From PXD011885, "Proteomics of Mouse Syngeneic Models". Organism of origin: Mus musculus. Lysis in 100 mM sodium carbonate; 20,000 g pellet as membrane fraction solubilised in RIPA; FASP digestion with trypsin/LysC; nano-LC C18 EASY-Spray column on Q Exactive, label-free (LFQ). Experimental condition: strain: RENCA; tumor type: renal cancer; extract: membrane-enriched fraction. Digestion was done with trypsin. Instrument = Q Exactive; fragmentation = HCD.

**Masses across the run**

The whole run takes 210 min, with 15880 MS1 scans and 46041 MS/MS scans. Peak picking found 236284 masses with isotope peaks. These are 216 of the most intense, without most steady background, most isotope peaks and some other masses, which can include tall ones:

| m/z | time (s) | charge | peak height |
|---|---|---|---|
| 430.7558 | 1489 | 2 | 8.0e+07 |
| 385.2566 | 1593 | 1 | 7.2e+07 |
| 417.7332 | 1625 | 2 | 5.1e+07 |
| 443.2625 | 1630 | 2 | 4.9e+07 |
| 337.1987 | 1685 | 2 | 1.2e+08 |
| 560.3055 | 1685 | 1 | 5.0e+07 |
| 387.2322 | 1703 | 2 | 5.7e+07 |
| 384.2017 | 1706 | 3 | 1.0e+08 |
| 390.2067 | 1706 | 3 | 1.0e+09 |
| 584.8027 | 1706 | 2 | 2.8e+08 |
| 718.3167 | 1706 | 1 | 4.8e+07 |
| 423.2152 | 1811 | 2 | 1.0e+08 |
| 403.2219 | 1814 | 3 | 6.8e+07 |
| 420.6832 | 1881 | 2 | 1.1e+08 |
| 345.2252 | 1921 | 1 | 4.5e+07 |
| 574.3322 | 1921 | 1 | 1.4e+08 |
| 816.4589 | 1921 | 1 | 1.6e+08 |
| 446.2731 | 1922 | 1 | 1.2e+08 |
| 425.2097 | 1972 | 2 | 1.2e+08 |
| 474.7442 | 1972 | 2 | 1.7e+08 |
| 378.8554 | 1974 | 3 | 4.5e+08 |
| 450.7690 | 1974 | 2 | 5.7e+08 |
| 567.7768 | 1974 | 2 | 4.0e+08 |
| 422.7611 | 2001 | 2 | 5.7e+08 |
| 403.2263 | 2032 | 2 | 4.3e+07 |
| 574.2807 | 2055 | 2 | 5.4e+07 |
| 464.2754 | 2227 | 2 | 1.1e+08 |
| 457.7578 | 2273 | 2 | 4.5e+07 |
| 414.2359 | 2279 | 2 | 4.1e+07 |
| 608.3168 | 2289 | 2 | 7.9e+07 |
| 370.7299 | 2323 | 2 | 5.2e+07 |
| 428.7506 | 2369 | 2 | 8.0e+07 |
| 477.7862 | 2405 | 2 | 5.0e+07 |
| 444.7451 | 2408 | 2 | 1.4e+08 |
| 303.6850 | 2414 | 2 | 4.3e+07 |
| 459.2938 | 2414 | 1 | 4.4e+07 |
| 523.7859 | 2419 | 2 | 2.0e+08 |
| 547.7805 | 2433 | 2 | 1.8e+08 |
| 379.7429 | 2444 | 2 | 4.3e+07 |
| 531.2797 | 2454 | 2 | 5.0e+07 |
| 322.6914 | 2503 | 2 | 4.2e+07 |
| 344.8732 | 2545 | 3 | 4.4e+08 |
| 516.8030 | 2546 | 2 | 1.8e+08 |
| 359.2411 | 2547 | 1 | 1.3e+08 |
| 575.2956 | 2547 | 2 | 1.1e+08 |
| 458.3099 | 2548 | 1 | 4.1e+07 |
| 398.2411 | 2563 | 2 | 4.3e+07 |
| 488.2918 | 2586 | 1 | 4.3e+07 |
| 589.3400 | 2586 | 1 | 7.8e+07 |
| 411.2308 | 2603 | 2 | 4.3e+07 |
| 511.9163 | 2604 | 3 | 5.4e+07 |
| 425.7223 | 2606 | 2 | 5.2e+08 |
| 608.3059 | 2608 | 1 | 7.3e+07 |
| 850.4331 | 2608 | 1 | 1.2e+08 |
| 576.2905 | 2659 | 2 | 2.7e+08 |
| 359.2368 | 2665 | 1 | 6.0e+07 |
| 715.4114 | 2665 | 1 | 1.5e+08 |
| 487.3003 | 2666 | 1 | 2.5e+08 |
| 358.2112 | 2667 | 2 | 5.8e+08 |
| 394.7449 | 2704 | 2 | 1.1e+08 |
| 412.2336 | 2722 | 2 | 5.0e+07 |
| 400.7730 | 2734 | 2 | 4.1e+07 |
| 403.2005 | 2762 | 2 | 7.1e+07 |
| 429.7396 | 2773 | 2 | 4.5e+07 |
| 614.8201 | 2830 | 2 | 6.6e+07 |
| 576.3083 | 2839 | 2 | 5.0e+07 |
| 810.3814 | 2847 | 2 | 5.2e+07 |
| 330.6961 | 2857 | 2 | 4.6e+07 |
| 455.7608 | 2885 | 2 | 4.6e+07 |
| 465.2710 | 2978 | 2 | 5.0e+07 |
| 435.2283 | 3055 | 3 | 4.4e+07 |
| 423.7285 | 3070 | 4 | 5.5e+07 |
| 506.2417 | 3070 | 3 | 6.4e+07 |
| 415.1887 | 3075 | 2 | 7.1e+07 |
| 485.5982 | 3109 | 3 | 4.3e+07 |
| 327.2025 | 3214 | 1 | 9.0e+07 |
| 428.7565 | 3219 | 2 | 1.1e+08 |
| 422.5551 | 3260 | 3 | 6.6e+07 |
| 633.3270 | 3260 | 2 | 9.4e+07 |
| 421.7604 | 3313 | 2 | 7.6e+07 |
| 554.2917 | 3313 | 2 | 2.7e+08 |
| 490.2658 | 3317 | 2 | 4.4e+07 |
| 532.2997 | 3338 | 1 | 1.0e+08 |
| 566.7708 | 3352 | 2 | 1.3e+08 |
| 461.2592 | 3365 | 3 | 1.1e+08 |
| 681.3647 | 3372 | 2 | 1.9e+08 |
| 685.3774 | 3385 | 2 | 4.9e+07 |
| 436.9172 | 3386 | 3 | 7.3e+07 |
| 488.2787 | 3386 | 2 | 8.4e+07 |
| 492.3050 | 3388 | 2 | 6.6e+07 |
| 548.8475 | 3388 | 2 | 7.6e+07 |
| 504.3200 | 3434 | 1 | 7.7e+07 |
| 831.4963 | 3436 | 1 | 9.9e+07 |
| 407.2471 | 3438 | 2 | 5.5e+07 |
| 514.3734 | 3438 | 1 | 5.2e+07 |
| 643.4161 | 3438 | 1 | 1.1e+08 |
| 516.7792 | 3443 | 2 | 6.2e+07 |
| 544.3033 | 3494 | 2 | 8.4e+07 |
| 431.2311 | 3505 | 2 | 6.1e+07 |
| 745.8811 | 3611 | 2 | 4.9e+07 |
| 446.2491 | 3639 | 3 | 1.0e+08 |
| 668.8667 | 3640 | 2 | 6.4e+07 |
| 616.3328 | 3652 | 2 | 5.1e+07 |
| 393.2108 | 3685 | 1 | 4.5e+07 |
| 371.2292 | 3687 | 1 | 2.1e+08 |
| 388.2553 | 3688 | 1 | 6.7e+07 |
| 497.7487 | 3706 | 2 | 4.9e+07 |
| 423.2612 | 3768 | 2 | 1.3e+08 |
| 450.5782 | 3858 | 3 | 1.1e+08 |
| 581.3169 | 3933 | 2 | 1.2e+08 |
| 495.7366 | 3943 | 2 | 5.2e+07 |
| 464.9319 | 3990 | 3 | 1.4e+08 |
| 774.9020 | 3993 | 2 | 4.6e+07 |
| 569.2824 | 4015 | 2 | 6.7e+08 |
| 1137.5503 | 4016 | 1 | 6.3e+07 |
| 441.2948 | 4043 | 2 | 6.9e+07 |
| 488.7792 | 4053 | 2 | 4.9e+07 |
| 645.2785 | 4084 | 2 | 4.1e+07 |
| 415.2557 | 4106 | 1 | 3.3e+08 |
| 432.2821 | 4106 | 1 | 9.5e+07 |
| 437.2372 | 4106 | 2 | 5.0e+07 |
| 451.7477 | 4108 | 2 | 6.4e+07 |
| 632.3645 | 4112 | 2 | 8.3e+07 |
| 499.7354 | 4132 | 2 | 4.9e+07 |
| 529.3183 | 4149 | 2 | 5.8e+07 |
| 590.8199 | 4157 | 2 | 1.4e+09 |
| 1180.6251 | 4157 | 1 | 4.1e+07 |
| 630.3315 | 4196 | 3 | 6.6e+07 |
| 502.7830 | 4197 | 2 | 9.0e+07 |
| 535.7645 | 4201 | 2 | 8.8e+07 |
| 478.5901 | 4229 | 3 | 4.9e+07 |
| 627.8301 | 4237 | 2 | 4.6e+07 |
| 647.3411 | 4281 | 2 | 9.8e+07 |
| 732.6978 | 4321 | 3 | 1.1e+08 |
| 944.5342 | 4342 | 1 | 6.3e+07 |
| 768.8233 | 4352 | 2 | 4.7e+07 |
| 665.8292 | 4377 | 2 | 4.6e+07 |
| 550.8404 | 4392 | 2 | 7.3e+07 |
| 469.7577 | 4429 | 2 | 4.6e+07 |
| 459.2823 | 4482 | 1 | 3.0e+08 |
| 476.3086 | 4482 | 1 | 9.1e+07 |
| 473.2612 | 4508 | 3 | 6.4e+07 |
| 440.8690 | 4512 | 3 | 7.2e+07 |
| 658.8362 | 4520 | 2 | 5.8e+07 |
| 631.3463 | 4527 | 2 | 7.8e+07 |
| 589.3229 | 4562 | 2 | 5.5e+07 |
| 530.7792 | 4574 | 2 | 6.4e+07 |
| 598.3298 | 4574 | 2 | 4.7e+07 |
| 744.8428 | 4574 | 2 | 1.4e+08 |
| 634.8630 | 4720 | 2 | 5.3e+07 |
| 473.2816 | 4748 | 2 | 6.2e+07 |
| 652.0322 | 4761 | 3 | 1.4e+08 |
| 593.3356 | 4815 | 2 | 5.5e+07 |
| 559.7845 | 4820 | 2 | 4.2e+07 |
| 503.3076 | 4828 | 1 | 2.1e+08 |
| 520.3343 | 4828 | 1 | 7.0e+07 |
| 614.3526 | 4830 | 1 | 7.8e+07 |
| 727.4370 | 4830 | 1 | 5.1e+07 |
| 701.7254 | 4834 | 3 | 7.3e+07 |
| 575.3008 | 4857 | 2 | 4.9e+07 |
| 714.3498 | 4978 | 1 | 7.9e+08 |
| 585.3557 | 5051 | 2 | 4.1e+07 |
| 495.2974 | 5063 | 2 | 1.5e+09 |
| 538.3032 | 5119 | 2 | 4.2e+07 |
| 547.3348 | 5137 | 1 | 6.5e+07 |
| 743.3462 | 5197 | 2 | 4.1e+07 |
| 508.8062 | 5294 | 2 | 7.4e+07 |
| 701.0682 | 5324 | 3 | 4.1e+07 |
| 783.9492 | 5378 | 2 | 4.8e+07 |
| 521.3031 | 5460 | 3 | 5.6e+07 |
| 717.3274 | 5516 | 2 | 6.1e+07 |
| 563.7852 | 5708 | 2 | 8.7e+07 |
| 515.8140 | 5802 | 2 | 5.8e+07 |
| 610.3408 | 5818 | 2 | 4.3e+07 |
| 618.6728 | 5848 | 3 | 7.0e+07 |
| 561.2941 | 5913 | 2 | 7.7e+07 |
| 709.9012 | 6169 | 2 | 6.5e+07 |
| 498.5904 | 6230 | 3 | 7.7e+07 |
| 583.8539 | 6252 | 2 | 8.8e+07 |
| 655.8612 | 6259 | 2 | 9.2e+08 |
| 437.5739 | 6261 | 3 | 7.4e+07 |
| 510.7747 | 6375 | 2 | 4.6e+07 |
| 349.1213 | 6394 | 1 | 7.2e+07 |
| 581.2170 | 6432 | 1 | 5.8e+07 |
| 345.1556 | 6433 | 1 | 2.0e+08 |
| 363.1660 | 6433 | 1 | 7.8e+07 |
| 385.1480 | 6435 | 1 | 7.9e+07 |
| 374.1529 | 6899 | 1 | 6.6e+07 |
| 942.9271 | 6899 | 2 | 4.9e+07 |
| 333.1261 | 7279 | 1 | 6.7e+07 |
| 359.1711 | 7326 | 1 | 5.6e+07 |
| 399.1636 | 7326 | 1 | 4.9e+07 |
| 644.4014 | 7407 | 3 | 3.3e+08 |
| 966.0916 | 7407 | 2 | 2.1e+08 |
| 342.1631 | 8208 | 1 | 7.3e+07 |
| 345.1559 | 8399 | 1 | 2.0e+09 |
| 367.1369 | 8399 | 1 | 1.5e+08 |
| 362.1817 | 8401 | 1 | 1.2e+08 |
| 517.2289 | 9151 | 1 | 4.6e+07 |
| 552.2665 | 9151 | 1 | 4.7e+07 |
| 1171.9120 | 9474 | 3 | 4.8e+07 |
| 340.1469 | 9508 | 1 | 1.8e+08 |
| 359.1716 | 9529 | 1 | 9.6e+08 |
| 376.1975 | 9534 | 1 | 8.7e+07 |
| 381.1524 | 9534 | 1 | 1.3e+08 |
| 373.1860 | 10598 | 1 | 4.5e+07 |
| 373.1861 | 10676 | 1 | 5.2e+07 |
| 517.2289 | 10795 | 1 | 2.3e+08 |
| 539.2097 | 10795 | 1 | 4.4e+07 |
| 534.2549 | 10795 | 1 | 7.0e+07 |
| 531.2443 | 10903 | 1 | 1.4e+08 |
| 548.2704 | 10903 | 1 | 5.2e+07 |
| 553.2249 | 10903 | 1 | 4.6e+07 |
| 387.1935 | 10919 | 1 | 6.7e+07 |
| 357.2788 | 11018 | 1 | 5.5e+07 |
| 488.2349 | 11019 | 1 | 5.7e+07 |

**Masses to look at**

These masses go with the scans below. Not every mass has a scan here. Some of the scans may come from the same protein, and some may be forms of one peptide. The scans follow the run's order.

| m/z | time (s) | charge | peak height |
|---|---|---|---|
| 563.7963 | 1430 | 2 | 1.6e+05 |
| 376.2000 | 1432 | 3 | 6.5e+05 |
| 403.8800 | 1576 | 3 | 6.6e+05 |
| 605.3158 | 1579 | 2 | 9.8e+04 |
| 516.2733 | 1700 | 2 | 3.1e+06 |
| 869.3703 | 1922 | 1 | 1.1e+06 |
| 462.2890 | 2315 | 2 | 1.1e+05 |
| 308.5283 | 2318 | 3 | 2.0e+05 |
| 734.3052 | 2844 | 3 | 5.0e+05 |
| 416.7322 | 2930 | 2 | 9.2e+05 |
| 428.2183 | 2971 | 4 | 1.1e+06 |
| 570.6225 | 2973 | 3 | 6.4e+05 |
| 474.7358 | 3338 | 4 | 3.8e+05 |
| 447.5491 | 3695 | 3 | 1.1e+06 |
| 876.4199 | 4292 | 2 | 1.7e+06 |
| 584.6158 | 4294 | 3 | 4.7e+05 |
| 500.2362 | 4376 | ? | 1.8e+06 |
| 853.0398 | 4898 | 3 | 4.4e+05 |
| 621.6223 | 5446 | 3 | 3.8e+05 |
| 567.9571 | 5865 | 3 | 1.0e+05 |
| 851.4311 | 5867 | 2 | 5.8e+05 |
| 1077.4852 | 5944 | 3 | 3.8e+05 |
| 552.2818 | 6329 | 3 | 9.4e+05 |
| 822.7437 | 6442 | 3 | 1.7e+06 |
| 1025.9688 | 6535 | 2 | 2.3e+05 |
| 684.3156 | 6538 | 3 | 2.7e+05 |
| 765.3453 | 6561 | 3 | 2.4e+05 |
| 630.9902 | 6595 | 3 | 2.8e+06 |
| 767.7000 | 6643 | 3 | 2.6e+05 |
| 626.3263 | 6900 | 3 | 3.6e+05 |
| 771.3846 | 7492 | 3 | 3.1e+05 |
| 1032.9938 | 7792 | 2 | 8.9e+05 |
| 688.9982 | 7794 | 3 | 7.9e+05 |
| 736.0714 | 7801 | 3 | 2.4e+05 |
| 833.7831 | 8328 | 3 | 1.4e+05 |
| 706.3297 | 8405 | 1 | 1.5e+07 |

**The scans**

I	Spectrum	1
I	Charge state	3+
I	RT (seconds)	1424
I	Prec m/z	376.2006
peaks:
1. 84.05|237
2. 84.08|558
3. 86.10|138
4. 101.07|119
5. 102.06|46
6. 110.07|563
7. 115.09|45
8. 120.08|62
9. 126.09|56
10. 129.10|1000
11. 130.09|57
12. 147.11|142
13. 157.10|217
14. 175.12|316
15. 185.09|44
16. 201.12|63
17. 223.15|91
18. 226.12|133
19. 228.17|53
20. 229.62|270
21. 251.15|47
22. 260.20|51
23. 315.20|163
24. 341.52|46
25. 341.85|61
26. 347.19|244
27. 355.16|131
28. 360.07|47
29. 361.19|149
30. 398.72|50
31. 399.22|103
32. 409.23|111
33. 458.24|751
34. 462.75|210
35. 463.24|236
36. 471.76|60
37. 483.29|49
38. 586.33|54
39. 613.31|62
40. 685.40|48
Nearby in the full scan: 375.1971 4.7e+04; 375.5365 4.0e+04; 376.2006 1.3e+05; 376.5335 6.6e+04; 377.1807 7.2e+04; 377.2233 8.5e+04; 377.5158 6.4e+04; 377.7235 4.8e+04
Peaks accounted for: 175.12: y1 +R, 361.19: y3 +GE, 458.24: y4 +P, 229.62: y4 2+, 586.33: y5 +K, 685.40: y6 +V, 471.76: y8 2+ +QE, 347.19: y9 3+ +P, 185.09: b2 +SP, 398.72: y7-H2O 2+, 462.75: y8-H2O 2+, 463.24: y8-NH3 2+, 157.10: a2, 355.16: int PQE, 84.05: immonium E-H2O, 84.08: immonium K-NH3, 101.07: immonium Q, 102.06: immonium E
Likeliest peptide: SPQEVKPGER [0.99]
From: Disintegrin and metalloproteinase domain-containing protein 17 (Adam17, Q9Z0F8)

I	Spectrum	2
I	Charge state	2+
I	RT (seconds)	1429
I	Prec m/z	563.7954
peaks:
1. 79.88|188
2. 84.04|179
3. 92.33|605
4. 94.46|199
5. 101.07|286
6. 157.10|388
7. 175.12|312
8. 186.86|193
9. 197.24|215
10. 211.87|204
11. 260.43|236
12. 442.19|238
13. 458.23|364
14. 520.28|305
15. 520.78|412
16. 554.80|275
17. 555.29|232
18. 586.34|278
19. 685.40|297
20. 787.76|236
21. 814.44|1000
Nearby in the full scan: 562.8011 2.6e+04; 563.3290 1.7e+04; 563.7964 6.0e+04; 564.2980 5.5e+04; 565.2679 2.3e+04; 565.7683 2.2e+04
Same neutral mass as scan 1, at another charge and at about the same time. Shared peaks include that scan's y1, y4, y5 and y6.
Peaks accounted for: 175.12: y1 +R, 458.23: y4 +PGE, 586.34: y5 +K, 685.40: y6 +V, 814.44: y7 +E, 520.28: y9 2+ +PQ, 442.19: b4, 157.10: a2, 554.80: precursor-H2O 2+, 555.29: precursor-NH3 2+, 84.04: immonium E-H2O, 101.07: immonium Q
Likeliest peptide: SPQEVKPGER [0.90]
From: Disintegrin and metalloproteinase domain-containing protein 17 (Adam17, Q9Z0F8)

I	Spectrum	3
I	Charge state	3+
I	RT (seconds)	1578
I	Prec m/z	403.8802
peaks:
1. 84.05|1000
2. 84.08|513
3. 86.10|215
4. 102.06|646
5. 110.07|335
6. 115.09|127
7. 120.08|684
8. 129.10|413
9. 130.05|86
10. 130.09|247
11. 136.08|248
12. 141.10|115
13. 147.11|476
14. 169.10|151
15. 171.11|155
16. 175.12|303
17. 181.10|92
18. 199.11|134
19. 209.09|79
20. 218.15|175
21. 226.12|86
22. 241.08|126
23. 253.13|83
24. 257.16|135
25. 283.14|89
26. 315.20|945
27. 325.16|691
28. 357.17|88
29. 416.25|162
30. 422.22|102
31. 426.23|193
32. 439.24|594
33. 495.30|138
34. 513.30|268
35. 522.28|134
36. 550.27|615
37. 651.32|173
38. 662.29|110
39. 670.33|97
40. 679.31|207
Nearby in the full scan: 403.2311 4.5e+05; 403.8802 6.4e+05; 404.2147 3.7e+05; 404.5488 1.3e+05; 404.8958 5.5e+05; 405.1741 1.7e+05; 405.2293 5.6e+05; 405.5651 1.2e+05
Peaks accounted for: 147.11: y1 +K, 218.15: y2 +A, 315.20: y3 +P, 416.25: y4 +T, 513.30: y5 +P, 257.16: y5 2+, 129.10: y1-H2O, 130.09: y1-NH3, 495.30: y5-H2O, 325.16: b3-H2O, 422.22: b4-H2O, 550.27: b5-H2O, 679.31: b6-H2O, 102.06: a1, 141.10: int PA-CO, 169.10: int PA, 171.11: int PT-CO, 181.10: int PT-H2O, 199.11: int PT, 226.12: int PQ, 439.24: int GRPQ, 84.05: immonium E-H2O, 84.08: immonium K-NH3
Likeliest peptide: EGRPQEPTPAK [0.99]
From: Serine/arginine repetitive matrix protein 2 (Srrm2, Q8BTI8)

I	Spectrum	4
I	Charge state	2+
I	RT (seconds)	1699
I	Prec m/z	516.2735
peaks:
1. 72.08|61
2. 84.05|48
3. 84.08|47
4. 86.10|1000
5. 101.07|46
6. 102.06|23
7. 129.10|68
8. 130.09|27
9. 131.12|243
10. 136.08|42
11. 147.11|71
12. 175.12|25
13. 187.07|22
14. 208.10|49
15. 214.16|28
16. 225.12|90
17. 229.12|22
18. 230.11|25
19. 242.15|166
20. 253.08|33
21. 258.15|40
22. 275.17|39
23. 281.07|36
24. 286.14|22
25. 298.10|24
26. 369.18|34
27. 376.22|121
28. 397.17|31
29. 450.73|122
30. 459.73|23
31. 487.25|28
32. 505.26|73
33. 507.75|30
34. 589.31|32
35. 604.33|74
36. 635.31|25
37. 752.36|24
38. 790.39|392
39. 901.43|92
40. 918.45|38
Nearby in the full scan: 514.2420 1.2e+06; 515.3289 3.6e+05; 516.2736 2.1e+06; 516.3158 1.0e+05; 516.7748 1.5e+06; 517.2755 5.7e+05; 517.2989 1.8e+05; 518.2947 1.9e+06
Peaks accounted for: 147.11: y1 +K, 275.17: y2 +Q, 376.22: y3 +T, 505.26: y4 +E, 604.33: y5 +V, 790.39: y7 +GE, 918.45: y8 +Q, 459.73: y8 2+, 242.15: b2 +IQ, 129.10: y1-H2O, 130.09: y1-NH3, 258.15: y2-NH3, 487.25: y4-H2O, 901.43: y8-NH3, 450.73: y8-H2O 2+, 225.12: b2-NH3, 214.16: a2, 187.07: int GE, 229.12: int EV, 230.11: int TQ, 286.14: int GEV, 72.08: immonium V, 84.05: immonium E-H2O, 84.08: immonium K-NH3, 86.10: immonium L/I, 101.07: immonium Q, 102.06: immonium E
Likeliest peptide: IQGEVETQK [0.99]
From: Nuclear envelope integral membrane protein 1 (Nemp1, Q6ZQE4)

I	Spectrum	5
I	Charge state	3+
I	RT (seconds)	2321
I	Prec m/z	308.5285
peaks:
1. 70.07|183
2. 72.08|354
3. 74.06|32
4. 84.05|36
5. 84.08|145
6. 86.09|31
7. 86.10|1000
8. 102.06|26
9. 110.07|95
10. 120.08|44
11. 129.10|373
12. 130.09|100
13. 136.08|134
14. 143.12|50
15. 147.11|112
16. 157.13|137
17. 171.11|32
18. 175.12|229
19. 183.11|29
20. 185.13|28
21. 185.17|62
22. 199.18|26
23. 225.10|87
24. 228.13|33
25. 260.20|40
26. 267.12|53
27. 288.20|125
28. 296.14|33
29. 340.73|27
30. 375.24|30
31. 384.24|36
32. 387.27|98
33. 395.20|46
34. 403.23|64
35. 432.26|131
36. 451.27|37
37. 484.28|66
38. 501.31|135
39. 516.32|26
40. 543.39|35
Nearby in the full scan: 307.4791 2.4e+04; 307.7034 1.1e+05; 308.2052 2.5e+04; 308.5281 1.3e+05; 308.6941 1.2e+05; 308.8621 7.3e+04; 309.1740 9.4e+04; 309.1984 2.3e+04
Peaks accounted for: 147.11: y1 +K, 74.06: y1 2+, 260.20: y2 +L, 543.39: y5 +AVL, 340.73: y6 2+ +H, 384.24: y7 2+ +S, 130.09: y1-NH3, 375.24: y7-H2O 2+, 129.10: a2, 143.12: int AV-CO, 171.11: int AV, 225.10: int SH, 296.14: int SHA, 395.20: int VSHA, 72.08: immonium V, 84.08: immonium K-NH3, 86.10: immonium L/I, 110.07: immonium H
Likeliest peptide: GVSHAVLLK [0.98]
From: All-trans-retinol 13,14-reductase (Retsat, Q64FW2)

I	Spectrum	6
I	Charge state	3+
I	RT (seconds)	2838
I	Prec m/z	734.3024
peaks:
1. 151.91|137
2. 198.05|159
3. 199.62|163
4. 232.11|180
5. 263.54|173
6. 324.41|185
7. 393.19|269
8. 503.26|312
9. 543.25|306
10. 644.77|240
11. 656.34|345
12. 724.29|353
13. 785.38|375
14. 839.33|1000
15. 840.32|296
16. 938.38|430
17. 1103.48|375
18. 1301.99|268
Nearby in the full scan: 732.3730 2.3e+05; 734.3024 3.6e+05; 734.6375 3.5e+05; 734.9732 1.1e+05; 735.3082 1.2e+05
Peaks accounted for: 724.29: y6, 839.33: y7 +D, 938.38: y8 +V, 543.25: b4, 656.34: b5 +L, 785.38: b6 +E, 393.19: b6 2+, 1103.48: b9 +SC(+57.02)A
Likeliest peptide: REQELESC(+57.02)AC(+57.02)VDTDNSC(+57.02)K [0.90]
From: Disintegrin and metalloproteinase domain-containing protein 17 (Adam17, Q9Z0F8)

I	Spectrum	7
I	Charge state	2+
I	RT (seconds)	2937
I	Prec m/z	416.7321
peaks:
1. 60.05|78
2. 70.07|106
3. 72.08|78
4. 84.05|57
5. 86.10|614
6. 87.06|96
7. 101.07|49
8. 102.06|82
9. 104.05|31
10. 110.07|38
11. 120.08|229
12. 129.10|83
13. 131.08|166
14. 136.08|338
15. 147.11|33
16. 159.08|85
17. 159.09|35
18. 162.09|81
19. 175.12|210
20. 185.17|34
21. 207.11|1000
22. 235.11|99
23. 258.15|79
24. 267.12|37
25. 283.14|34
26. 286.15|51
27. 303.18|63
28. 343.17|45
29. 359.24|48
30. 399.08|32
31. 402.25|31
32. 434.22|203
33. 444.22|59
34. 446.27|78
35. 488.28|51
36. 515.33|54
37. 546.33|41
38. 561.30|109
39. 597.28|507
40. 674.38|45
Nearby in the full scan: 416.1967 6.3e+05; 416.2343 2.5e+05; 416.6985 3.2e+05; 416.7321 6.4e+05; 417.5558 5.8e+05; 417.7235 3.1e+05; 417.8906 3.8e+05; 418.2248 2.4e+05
Peaks accounted for: 175.12: y1 +R, 359.24: y3 +AI, 446.27: y4 +S, 561.30: y5 +D, 674.38: y6 +L, 159.08: b2 +SA, 60.05: a1, 131.08: a2, 86.10: immonium L/I
Likeliest peptide: SALDSAIR [0.99]
From: Protein FAM3C (Fam3c, Q91VU0)

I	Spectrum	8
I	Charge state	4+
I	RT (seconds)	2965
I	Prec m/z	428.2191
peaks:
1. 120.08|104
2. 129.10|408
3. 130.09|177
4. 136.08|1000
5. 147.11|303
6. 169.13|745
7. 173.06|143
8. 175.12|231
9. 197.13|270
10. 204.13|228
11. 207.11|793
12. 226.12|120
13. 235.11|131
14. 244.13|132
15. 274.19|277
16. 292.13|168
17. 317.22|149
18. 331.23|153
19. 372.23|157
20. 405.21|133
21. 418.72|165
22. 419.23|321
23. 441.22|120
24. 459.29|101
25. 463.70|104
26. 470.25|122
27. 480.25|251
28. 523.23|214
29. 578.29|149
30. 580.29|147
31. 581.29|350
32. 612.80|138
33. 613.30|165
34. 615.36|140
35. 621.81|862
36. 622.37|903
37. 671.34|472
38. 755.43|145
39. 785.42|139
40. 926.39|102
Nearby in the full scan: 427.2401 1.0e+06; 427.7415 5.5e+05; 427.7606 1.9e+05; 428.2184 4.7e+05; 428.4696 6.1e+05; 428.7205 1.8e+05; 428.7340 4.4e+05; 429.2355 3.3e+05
Peaks accounted for: 147.11: y1 +K, 204.13: y2 +G, 317.22: y3 +L, 470.25: y8 2+, 578.29: y10 2+ +SE, 621.81: y11 2+ +S, 671.34: y12 2+ +V, 480.25: y13 3+ +P, 173.06: b2 +DG, 129.10: y1-H2O, 130.09: y1-NH3, 612.80: y11-H2O 2+, 244.13: a3, 613.30: y11-H2O 2+ iso1
Likeliest peptide: DGVPVSSEAERHELGK [0.99]
From: Endoplasmic reticulum-Golgi intermediate compartment protein 3 (Ergic3, Q9CQE7)

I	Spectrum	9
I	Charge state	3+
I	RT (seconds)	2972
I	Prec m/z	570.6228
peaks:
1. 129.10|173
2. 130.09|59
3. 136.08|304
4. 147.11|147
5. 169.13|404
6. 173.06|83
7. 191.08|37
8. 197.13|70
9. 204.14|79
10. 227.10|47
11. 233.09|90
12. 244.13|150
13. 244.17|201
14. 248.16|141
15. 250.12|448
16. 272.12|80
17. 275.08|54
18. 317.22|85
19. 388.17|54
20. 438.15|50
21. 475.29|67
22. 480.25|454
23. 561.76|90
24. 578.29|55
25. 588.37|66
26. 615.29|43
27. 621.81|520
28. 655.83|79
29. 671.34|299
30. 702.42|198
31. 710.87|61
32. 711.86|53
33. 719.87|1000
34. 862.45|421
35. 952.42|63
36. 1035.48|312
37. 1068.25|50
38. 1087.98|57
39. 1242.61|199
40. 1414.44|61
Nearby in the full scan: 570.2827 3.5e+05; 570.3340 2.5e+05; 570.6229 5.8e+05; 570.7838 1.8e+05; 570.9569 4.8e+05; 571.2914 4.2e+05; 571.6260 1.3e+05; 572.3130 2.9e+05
Same neutral mass as scan 8, at another charge and at about the same time. The peaks in common include scan 8's b2, y1, y2, y3, y10 2+, y11 2+, y12 2+ and y13 3+.
Peaks accounted for: 147.11: y1 +K, 204.14: y2 +G, 317.22: y3 +L, 578.29: y10 2+, 1242.61: y11 +S, 621.81: y11 2+, 671.34: y12 2+ +V, 719.87: y13 2+ +P, 480.25: y13 3+, 173.06: b2 +DG, 272.12: b3 +V, 129.10: y1-H2O, 130.09: y1-NH3, 710.87: y13-H2O 2+, 244.13: a3, 169.13: int VP-CO, 197.13: int VP
Likeliest peptide: DGVPVSSEAERHELGK [0.99]
From: Endoplasmic reticulum-Golgi intermediate compartment protein 3 (Ergic3, Q9CQE7)

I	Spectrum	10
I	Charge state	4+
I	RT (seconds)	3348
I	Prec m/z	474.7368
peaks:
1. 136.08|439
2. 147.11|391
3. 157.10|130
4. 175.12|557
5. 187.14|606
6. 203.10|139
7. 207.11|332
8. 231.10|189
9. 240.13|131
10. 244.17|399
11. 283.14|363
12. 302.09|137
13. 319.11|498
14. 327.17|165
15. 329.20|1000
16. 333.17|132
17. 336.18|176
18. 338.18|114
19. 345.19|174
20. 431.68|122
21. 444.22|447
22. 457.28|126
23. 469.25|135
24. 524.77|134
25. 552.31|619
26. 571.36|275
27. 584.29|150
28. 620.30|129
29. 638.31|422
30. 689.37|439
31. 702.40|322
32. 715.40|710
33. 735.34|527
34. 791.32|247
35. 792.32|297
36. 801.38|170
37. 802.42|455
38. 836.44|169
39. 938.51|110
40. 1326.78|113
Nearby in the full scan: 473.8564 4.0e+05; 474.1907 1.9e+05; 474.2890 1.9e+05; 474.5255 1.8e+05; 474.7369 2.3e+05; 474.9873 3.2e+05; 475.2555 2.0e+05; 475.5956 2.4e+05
Peaks accounted for: 175.12: y1 +R, 338.18: y2 +Y, 552.31: y4 +TI, 689.37: y5 +H, 345.19: y5 2+, 836.44: y6 +F, 469.25: y7 2+ +T, 584.29: y9 2+ +TE, 336.18: y5-H2O 2+, 524.77: y8-H2O 2+, 240.13: b2-H2O, 327.17: b3-H2O, 136.08: immonium Y
Likeliest peptide: EKSPGTETETFHTIYR [0.90]
From: Transmembrane protein 186 (Tmem186, Q9CR76)

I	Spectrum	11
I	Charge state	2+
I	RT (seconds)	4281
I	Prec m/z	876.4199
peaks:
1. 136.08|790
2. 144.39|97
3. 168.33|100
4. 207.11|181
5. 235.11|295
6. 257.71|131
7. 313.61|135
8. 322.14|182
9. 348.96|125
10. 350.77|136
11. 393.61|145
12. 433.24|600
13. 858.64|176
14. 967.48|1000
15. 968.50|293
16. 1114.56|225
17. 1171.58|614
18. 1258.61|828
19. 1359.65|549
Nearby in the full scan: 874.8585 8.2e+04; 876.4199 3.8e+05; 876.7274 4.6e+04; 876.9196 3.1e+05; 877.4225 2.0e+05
Peaks accounted for: 433.24: y4, 967.48: y9, 1114.56: y10 +F, 1171.58: y11 +G, 1258.61: y12 +S, 1359.65: y13 +T, 235.11: b2 +YA, 322.14: b3 +S, 207.11: a2, 136.08: immonium Y
Likeliest peptide: YASATSGFGTNYVTGQK [0.99]
From: 3-keto-steroid reductase/17-beta-hydroxysteroid dehydrogenase 7 (Hsd17b7, O88736)

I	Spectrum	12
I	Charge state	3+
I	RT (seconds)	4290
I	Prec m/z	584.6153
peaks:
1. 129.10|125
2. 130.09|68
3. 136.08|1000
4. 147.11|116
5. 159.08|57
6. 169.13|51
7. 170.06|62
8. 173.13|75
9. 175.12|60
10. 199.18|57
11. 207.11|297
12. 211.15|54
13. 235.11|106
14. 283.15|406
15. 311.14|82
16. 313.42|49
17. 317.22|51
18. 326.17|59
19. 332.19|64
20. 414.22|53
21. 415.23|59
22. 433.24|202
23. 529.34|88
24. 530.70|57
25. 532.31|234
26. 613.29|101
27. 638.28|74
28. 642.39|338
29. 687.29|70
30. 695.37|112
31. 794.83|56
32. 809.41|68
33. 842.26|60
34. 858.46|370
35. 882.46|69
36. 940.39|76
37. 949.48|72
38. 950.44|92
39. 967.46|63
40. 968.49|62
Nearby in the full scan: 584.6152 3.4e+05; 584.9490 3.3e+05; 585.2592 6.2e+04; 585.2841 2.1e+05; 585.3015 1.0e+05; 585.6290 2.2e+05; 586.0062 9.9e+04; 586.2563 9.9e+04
Peaks accounted for: 147.11: y1 +K, 332.19: y3 +GQ, 433.24: y4 +T, 532.31: y5 +V, 695.37: y6 +Y, 809.41: y7 +N, 235.11: b2 +YA, 638.28: b7, 129.10: y1-H2O, 130.09: y1-NH3, 415.23: y4-H2O, 949.48: y9-H2O, 207.11: a2, 159.08: int AS, 136.08: immonium Y
Likeliest peptide: YASATSGFGTNYVTGQK [0.99]
From: 3-keto-steroid reductase/17-beta-hydroxysteroid dehydrogenase 7 (Hsd17b7, O88736)

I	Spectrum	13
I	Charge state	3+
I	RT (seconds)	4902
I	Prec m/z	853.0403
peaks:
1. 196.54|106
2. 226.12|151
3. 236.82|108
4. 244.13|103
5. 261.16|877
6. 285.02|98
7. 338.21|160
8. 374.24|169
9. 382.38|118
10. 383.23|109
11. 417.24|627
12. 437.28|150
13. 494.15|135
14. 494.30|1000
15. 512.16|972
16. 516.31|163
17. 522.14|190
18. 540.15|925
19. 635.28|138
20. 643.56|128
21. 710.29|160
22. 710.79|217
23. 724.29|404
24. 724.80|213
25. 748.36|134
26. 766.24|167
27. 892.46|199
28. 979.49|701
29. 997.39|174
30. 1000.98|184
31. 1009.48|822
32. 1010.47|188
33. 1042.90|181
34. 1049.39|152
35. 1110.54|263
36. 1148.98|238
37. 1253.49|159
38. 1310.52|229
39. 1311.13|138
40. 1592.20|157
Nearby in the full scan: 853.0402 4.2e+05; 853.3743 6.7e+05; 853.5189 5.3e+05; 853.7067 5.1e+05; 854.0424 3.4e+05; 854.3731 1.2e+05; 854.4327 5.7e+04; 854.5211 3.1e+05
Peaks accounted for: 261.16: y2 +NK, 374.24: y3 +L, 892.46: y8, 979.49: y9 +S, 1110.54: y10 +M, 1009.48: y19 2+, 540.15: b5, 766.24: b7 +PE, 1049.39: b10 +SPV, 1253.49: b12 +GF, 1310.52: b13 +G, 724.29: b14 2+ +H, 1042.90: b20 2+, 1148.98: b22 2+ +VL, 244.13: y2-NH3, 1000.98: y19-NH3 2+, 522.14: b5-H2O, 512.16: a5
Likeliest peptide: C(+39.99)GDSHPESPVGFGHMSTTGC(+57.02)VLNK [0.35]
From: Choline/ethanolaminephosphotransferase 1 (Cept1, Q8BGS7), if the peptide is right

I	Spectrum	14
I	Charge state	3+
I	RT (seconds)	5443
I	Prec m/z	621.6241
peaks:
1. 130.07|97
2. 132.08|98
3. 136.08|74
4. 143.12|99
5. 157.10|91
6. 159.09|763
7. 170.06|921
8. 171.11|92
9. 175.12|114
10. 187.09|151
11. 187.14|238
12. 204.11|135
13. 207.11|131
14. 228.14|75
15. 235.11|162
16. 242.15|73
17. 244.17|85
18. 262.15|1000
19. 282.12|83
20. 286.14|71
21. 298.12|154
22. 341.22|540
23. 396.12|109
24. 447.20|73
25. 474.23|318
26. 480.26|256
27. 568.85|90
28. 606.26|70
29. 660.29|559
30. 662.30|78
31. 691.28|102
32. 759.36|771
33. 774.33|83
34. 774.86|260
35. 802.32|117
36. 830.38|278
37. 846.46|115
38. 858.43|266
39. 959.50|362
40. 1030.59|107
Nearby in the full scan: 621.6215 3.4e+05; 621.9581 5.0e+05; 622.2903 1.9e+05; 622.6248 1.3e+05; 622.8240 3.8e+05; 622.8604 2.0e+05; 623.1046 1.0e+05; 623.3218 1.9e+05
Peaks accounted for: 175.12: y1 +R, 262.15: y2 +S, 474.23: y4 +PD, 660.29: y6 +GE, 759.36: y7 +V, 858.43: y8 +V, 774.86: y14 2+, 830.38: y15-NH3 2+, 298.12: b2-NH3, 157.10: int VG, 207.11: int FS-CO, 235.11: int FS, 282.12: int SGH, 286.14: int VGE, 159.09: immonium W
Likeliest peptide: WQDFFSGHVVGEPDSR [0.90]
From: Disintegrin and metalloproteinase domain-containing protein 17 (Adam17, Q9Z0F8) (or a close relative)

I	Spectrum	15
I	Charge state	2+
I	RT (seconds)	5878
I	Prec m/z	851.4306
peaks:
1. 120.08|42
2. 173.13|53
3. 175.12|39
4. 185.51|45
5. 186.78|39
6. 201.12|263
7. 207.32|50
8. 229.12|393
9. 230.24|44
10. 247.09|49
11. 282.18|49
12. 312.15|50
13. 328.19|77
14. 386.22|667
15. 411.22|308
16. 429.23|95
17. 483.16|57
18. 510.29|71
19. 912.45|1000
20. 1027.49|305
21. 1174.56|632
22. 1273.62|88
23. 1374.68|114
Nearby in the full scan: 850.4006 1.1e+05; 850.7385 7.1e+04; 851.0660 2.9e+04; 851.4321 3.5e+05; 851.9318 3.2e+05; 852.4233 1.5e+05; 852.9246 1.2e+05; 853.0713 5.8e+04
Peaks accounted for: 175.12: y1 +R, 386.22: y3 +PN, 912.45: y8, 1027.49: y9 +D, 1174.56: y10 +F, 1273.62: y11 +V, 1374.68: y12 +T, 229.12: b2 +VE, 328.19: b3 +V, 429.23: b4 +T, 411.22: b4-H2O, 510.29: b5-H2O, 201.12: a2, 120.08: immonium F
Likeliest peptide: VEVTVFDPNSLDPNR [0.99]
From: Endoplasmic reticulum-Golgi intermediate compartment protein 3 (Ergic3, Q9CQE7)

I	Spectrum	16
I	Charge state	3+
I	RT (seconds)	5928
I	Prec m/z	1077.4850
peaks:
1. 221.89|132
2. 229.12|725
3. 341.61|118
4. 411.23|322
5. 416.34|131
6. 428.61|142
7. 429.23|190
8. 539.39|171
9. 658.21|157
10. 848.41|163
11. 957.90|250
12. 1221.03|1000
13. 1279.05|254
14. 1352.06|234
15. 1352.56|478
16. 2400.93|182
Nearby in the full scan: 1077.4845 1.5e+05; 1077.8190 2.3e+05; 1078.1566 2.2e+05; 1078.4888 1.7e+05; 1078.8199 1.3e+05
Peaks accounted for: 848.41: y8, 957.90: y16 2+, 1221.03: y21 2+, 1352.06: y23 2+ +FD, 229.12: b2 +VE, 429.23: b4 +VT, 411.23: b4-H2O, 1352.56: y23 2+ iso1
Likeliest peptide: VEVTVFDPNSLDPNRC(+57.02)ESC(+57.02)YGAESEDIK [0.60]
From: Endoplasmic reticulum-Golgi intermediate compartment protein 3 (Ergic3, Q9CQE7), if the peptide is right

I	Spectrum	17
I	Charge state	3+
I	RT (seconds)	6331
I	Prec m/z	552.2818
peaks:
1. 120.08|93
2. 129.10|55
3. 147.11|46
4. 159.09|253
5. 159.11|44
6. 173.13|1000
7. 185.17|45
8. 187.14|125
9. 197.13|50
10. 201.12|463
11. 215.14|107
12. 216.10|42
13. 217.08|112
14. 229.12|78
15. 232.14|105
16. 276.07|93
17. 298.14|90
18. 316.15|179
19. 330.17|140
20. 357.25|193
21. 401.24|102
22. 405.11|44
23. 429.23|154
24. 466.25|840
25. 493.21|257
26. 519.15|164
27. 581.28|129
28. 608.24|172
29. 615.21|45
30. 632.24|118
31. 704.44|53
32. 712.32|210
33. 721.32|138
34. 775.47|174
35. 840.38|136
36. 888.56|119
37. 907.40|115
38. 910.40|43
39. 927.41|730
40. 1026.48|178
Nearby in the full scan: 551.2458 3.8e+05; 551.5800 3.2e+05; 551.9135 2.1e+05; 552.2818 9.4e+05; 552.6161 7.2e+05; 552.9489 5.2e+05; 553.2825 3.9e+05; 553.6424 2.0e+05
Peaks accounted for: 232.14: y2 +GR, 466.25: y4 +PH, 581.28: y5 +D, 712.32: y6 +M, 840.38: y7 +Q, 927.41: y8 +S, 1026.48: y9 +V, 201.12: b2 +SI, 401.24: b4 +VT, 173.13: a2, 216.10: int SQ, 217.08: int TD, 229.12: int DL, 298.14: int VTD-H2O, 316.15: int VTD, 330.17: int TDL, 429.23: int IVTD
Likeliest peptide: SIVTDLVSQMDPHGR [0.99]
From: Dynamin-like GTPase OPA1, mitochondrial (Opa1, P58281)
Likely co-fragmented peptide: ITLAAYLPLK (2+, m/z 551.85): 147.11: y1, 215.14: b2, 357.25: y3, 704.44: y6, 775.47: y7, 888.56: y8

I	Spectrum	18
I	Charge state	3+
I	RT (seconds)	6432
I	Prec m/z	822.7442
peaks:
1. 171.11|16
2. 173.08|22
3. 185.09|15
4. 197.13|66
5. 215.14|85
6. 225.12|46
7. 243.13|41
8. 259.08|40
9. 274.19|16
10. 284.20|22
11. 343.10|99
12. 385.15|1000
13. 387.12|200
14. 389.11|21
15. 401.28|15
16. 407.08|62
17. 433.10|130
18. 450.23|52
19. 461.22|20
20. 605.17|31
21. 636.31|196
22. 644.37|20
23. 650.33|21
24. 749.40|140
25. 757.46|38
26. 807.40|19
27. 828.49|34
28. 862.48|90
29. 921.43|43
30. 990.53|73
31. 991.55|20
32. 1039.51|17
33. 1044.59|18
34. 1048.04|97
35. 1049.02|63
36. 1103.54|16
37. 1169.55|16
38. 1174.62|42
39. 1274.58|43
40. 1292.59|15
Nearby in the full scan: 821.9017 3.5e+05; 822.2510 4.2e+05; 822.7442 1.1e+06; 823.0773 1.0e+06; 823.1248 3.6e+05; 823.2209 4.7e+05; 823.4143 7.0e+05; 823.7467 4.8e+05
Peaks accounted for: 450.23: y4, 636.31: y5 +W, 749.40: y6 +I, 862.48: y7 +L, 990.53: y8 +Q, 1174.62: y10 +PS, 1048.04: y18 2+, 243.13: b2 +EL, 1292.59: b11, 1039.51: y18-NH3 2+, 1103.54: y19-H2O 2+, 225.12: b2-H2O, 1274.58: b11-H2O, 215.14: a2
Likeliest peptide: ELEPLLC(+57.02)HADNPSQLIWTSSR [0.90]
From: 3-keto-steroid reductase/17-beta-hydroxysteroid dehydrogenase 7 (Hsd17b7, O88736)

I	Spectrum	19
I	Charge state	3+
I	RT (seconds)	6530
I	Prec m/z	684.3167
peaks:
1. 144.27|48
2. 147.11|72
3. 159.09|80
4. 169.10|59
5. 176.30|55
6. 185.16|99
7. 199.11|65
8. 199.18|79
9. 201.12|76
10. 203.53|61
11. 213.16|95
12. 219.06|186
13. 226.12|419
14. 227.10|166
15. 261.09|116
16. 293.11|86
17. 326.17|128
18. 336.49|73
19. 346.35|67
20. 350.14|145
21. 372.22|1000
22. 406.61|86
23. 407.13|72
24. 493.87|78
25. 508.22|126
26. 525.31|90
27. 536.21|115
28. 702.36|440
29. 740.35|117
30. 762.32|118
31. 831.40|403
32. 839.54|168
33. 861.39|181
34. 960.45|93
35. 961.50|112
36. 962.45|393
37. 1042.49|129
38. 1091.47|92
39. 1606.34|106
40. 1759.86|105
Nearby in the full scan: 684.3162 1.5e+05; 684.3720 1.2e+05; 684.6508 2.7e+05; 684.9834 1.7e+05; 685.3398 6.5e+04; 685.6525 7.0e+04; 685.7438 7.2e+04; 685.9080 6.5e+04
Peaks accounted for: 147.11: y1 +K, 372.22: y3 +PQ, 702.36: y6 +GC(+57.02)I, 831.40: y7 +E, 962.45: y8 +M, 1091.47: y9 +E, 293.11: b2 +YE, 350.14: b3 +G, 536.21: b4 +W, 762.32: b6 +PE, 861.39: b7 +V, 960.45: b8 +V, 508.22: a4, 199.11: int PE-CO, 226.12: int PQ, 227.10: int PE, 261.09: int EM, 326.17: int PEV, 159.09: immonium W
Likeliest peptide: YEGWPEVVEMEGC(+57.02)IPQK [0.99]
From: Protein FAM3C (Fam3c, Q91VU0)

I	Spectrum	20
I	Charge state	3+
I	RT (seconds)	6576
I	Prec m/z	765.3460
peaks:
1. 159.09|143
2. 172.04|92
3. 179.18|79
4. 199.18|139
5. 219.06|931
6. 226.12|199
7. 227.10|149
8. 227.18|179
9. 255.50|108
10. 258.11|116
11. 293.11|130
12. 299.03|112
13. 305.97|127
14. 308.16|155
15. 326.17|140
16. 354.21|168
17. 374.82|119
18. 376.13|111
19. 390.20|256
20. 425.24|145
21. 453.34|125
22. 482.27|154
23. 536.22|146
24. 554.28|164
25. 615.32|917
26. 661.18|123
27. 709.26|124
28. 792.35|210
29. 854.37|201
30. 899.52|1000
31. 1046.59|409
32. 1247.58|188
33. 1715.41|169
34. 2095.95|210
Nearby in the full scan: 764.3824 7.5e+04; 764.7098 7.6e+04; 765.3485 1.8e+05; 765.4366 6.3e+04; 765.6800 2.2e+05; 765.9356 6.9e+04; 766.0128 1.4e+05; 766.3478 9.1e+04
Compared with scan 19, the neutral mass is about 243.09 Da heavier. Shared peaks include that scan's b2 and b4. Shifted by that mass: scan 19's y1 to 390.20 (y3 here), y3 to 615.32 (y5 here).
Peaks accounted for: 390.20: y3 +KQD, 615.32: y5 +PQ, 308.16: y5 2+, 293.11: b2 +YE, 536.22: b4 +GW, 326.17: int PEV, 354.21: int PQK, 425.24: int PEVV, 554.28: int PEVVE, 159.09: immonium W
Likeliest peptide: YEGWPEVVEMEGC(+57.02)IPQKQD [0.60]
From: Protein FAM3C (Fam3c, Q91VU0), if the peptide is right

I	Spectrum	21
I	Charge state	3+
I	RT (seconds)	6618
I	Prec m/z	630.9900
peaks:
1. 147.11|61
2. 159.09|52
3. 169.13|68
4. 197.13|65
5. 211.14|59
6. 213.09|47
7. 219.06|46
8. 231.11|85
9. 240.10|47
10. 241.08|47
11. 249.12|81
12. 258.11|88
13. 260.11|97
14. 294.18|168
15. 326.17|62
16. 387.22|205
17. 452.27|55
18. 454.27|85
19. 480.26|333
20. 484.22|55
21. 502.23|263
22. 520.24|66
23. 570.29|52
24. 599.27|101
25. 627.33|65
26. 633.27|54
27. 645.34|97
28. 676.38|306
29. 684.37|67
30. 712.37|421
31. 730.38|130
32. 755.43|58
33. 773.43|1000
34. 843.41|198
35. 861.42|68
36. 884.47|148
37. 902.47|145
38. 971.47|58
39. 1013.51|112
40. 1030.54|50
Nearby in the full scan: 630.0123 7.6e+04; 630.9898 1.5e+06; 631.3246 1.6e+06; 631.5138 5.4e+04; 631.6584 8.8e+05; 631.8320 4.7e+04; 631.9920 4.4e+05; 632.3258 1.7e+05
Peaks accounted for: 147.11: y1 +K, 294.18: y2 +F, 480.26: y3 +W, 676.38: y5 +PV, 773.43: y6 +P, 387.22: y6 2+, 902.47: y7 +E, 1030.54: y8 +Q, 520.24: b4, 730.38: b6 +PL, 861.42: b7 +M, 884.47: y7-H2O, 1013.51: y8-NH3, 502.23: b4-H2O, 712.37: b6-H2O, 843.41: b7-H2O, 971.47: b8-H2O, 249.12: a2, 169.13: int PV-CO, 197.13: int PV, 211.14: int PL, 213.09: int DP, 240.10: int QE-H2O, 258.11: int QE, 260.11: int MQ, 326.17: int DPL, 454.27: int KDPL, 627.33: int PPVWF, 159.09: immonium W
Likeliest peptide: EFKDPLMQEPPVWFK [0.99]
From: Sigma intracellular receptor 2 (Tmem97, Q8VD00)

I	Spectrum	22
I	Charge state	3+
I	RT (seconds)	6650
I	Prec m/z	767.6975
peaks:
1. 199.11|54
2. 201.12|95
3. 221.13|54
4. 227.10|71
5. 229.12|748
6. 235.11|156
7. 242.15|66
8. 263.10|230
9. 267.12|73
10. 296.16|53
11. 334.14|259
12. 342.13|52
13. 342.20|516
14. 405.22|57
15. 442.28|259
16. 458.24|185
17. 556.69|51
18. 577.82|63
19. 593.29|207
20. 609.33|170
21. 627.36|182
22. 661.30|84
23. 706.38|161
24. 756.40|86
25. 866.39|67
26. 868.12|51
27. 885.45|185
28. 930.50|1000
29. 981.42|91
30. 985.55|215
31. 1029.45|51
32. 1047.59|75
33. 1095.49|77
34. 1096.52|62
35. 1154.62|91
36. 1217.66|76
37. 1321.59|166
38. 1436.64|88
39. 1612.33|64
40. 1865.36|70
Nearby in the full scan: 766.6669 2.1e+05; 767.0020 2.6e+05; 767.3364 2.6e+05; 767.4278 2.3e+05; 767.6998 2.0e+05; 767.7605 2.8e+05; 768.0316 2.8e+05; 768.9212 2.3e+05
Peaks accounted for: 442.28: y4, 627.36: y6 +GQ, 756.40: y7 +E, 885.45: y8 +E, 263.10: b2 +DF, 334.14: b3 +A, 235.11: a2
Likeliest peptide: DFAVYGLETEYQEEGQPLGR [0.90]
From: SUN domain-containing protein 1 (Sun1, Q9D666)

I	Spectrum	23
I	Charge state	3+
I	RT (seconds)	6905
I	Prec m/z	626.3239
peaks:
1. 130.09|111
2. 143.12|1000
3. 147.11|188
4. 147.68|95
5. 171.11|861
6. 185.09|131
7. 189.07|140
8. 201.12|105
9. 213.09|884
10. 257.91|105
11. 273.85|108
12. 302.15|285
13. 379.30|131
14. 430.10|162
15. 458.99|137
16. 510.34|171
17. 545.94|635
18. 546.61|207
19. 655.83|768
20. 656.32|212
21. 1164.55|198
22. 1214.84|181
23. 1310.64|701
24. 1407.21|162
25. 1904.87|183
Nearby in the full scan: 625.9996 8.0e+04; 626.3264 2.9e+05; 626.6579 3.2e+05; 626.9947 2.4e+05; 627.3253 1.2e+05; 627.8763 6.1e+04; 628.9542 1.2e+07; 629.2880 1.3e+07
Peaks accounted for: none
Likeliest peptide: no reliable match

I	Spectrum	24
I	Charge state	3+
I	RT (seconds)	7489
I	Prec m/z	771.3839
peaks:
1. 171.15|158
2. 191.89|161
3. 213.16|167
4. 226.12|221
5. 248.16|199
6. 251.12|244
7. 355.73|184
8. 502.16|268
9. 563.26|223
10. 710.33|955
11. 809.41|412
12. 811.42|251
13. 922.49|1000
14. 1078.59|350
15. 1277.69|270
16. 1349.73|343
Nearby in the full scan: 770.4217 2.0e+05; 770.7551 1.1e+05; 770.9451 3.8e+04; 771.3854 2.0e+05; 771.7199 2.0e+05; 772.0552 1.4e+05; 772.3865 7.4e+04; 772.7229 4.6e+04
Peaks accounted for: 248.16: y2 +TK, 563.26: y5 +EGE, 710.33: y6 +F, 809.41: y7 +V, 922.49: y8 +L, 1078.59: y10 +GV
Likeliest peptide: DGNDYSLGLTPTGVLVFEGETK [0.90]
From: Band 4.1-like protein 5 (Epb41l5, Q8BGS1)

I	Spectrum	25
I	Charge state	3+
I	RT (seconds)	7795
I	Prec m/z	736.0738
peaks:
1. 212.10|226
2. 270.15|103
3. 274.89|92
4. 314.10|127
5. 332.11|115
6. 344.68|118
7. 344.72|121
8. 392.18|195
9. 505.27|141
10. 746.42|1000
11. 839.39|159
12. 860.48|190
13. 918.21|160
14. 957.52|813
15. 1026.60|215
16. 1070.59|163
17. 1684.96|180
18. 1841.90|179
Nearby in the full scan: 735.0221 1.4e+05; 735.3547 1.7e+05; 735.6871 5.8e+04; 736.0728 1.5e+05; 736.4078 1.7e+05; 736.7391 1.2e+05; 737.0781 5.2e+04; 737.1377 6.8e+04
Peaks accounted for: 746.42: y6, 957.52: y8 +PN, 1070.59: y9 +L, 392.18: b3 +LDY, 212.10: int PN
Likeliest peptide: LDYLYLNAGILPNPQFNLK [0.90]
From: 3-keto-steroid reductase/17-beta-hydroxysteroid dehydrogenase 7 (Hsd17b7, O88736)

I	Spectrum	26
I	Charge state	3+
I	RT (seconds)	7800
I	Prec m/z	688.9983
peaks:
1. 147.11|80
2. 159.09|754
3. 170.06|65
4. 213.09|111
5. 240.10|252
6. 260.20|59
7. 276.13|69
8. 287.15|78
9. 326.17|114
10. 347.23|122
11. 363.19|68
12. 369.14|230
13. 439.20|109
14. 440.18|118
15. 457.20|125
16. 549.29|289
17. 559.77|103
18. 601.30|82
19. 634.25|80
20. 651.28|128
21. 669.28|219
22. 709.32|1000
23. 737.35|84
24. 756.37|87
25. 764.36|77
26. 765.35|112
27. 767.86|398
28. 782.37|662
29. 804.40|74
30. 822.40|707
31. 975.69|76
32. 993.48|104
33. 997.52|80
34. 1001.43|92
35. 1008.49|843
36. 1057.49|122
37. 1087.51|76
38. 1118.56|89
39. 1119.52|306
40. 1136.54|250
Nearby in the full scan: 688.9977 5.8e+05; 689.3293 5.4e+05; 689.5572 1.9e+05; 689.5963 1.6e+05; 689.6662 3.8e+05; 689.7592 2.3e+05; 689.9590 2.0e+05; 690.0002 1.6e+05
Peaks accounted for: 147.11: y1 +K, 260.20: y2 +L, 347.23: y3 +S, 549.29: y5 +SD, 709.32: y6 +C(+57.02), 822.40: y7 +L, 1008.49: y8 +W, 1136.54: y9 +Q, 756.37: y12 2+ +DLF, 457.20: b4, 669.28: b6 +PD, 782.37: b7 +L, 1057.49: b9 +FQ, 804.40: y7-H2O, 1119.52: y9-NH3, 559.77: y9-H2O 2+, 240.10: b2-NH3, 369.14: b3-NH3, 439.20: b4-H2O, 440.18: b4-NH3, 651.28: b6-H2O, 764.36: b7-H2O, 765.35: b7-NH3, 213.09: int PD, 276.13: int FQ, 326.17: int PDL, 601.30: int PDLFQ, 159.09: immonium W
Likeliest peptide: QQEAPDLFQWLC(+57.02)SDSLK [0.99]
From: Protein disulfide isomerase Creld1 (Creld1, Q91XD7)

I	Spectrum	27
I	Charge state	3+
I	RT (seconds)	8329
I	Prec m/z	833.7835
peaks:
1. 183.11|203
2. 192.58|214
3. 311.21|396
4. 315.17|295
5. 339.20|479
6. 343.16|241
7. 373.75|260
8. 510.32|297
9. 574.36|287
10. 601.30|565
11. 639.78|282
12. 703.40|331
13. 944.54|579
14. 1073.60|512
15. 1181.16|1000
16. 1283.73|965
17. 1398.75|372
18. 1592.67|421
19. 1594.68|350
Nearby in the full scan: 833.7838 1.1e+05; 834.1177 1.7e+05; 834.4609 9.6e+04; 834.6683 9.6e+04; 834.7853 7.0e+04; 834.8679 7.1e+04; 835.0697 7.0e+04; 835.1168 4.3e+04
Peaks accounted for: 574.36: y5, 703.40: y6 +E, 944.54: y8 +LQ, 1073.60: y9 +E, 1283.73: y11 +PL, 1398.75: y12 +D, 315.17: int NSI, 339.20: int VAPA, 601.30: int PAGIFD
Likeliest peptide: MNSIVAPAGIFDPLELQELNSLK [0.90]
From: Solute carrier family 22 member 4 (Slc22a4, Q9Z306)

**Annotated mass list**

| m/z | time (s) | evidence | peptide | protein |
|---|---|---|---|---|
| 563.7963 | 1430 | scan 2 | SPQEVKPGER | Adam17 |
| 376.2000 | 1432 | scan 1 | SPQEVKPGER | Adam17 |
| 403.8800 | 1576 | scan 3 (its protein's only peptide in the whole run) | EGRPQEPTPAK | Srrm2 (rests on one peptide) |
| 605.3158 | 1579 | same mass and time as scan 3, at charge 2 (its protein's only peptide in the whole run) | EGRPQEPTPAK | Srrm2 (rests on one peptide) |
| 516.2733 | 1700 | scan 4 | IQGEVETQK | Nemp1 |
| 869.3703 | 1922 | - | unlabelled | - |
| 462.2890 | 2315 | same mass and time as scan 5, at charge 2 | GVSHAVLLK | Retsat |
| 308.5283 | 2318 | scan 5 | GVSHAVLLK | Retsat |
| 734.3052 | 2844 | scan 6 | REQELESC(+57.02)AC(+57.02)VDTDNSC(+57.02)K | Adam17 |
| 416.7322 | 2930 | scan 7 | SALDSAIR | Fam3c |
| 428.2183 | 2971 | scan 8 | DGVPVSSEAERHELGK | Ergic3 |
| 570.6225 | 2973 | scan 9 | DGVPVSSEAERHELGK | Ergic3 |
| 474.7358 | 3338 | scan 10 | EKSPGTETETFHTIYR | Tmem186 |
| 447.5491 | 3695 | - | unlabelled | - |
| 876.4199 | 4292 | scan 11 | YASATSGFGTNYVTGQK | Hsd17b7 |
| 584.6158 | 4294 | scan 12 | YASATSGFGTNYVTGQK | Hsd17b7 |
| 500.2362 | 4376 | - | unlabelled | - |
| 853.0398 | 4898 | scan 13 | C(+39.99)GDSHPESPVGFGHMSTTGC(+57.02)VLNK (only a guess) | Cept1, if the peptide is right |
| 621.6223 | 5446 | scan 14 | WQDFFSGHVVGEPDSR | Adam17 (or a close relative) |
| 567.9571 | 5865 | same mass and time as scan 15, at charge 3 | VEVTVFDPNSLDPNR | Ergic3 |
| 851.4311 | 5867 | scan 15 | VEVTVFDPNSLDPNR | Ergic3 |
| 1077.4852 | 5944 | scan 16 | VEVTVFDPNSLDPNRC(+57.02)ESC(+57.02)YGAESEDIK (uncertain) | Ergic3, if the peptide is right |
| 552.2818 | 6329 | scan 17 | SIVTDLVSQMDPHGR | Opa1 |
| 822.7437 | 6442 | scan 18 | ELEPLLC(+57.02)HADNPSQLIWTSSR | Hsd17b7 |
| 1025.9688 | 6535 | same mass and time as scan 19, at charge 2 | YEGWPEVVEMEGC(+57.02)IPQK | Fam3c |
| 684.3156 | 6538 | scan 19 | YEGWPEVVEMEGC(+57.02)IPQK | Fam3c |
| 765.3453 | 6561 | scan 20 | YEGWPEVVEMEGC(+57.02)IPQKQD (uncertain) | Fam3c, if the peptide is right |
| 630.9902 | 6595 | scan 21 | EFKDPLMQEPPVWFK | Tmem97 |
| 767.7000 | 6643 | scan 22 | DFAVYGLETEYQEEGQPLGR | Sun1 |
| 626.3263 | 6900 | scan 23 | unlabelled | - |
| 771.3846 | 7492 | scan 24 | DGNDYSLGLTPTGVLVFEGETK | Epb41l5 |
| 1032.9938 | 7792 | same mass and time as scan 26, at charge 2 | QQEAPDLFQWLC(+57.02)SDSLK | Creld1 |
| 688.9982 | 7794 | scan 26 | QQEAPDLFQWLC(+57.02)SDSLK | Creld1 |
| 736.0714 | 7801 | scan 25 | LDYLYLNAGILPNPQFNLK | Hsd17b7 |
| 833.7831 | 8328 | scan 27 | MNSIVAPAGIFDPLELQELNSLK | Slc22a4 |
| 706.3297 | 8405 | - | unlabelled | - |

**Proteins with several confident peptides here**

- Scans 1, 2, 6 and 14: 3 peptides of Disintegrin and metalloproteinase domain-containing protein 17 (Adam17, Q9Z0F8). These scans cover residues 111-126, 287-296 and 584-601 of its 827 residues. 1 of the peptides could also come from a close relative.
- Scans 7 and 19: 2 peptides of Protein FAM3C (Fam3c, Q91VU0). These scans cover residues 42-49 and 209-225 of its 227 residues. Scan 20 may belong here too.
- Scans 8, 9 and 15: 2 peptides of Endoplasmic reticulum-Golgi intermediate compartment protein 3 (Ergic3, Q9CQE7). These scans cover residues 111-141 of its 383 residues. Scan 16 may belong here too.
- Scans 11, 12, 18 and 25: 3 peptides of 3-keto-steroid reductase/17-beta-hydroxysteroid dehydrogenase 7 (Hsd17b7, O88736). These scans cover residues 84-102, 152-172 and 285-301 of its 334 residues.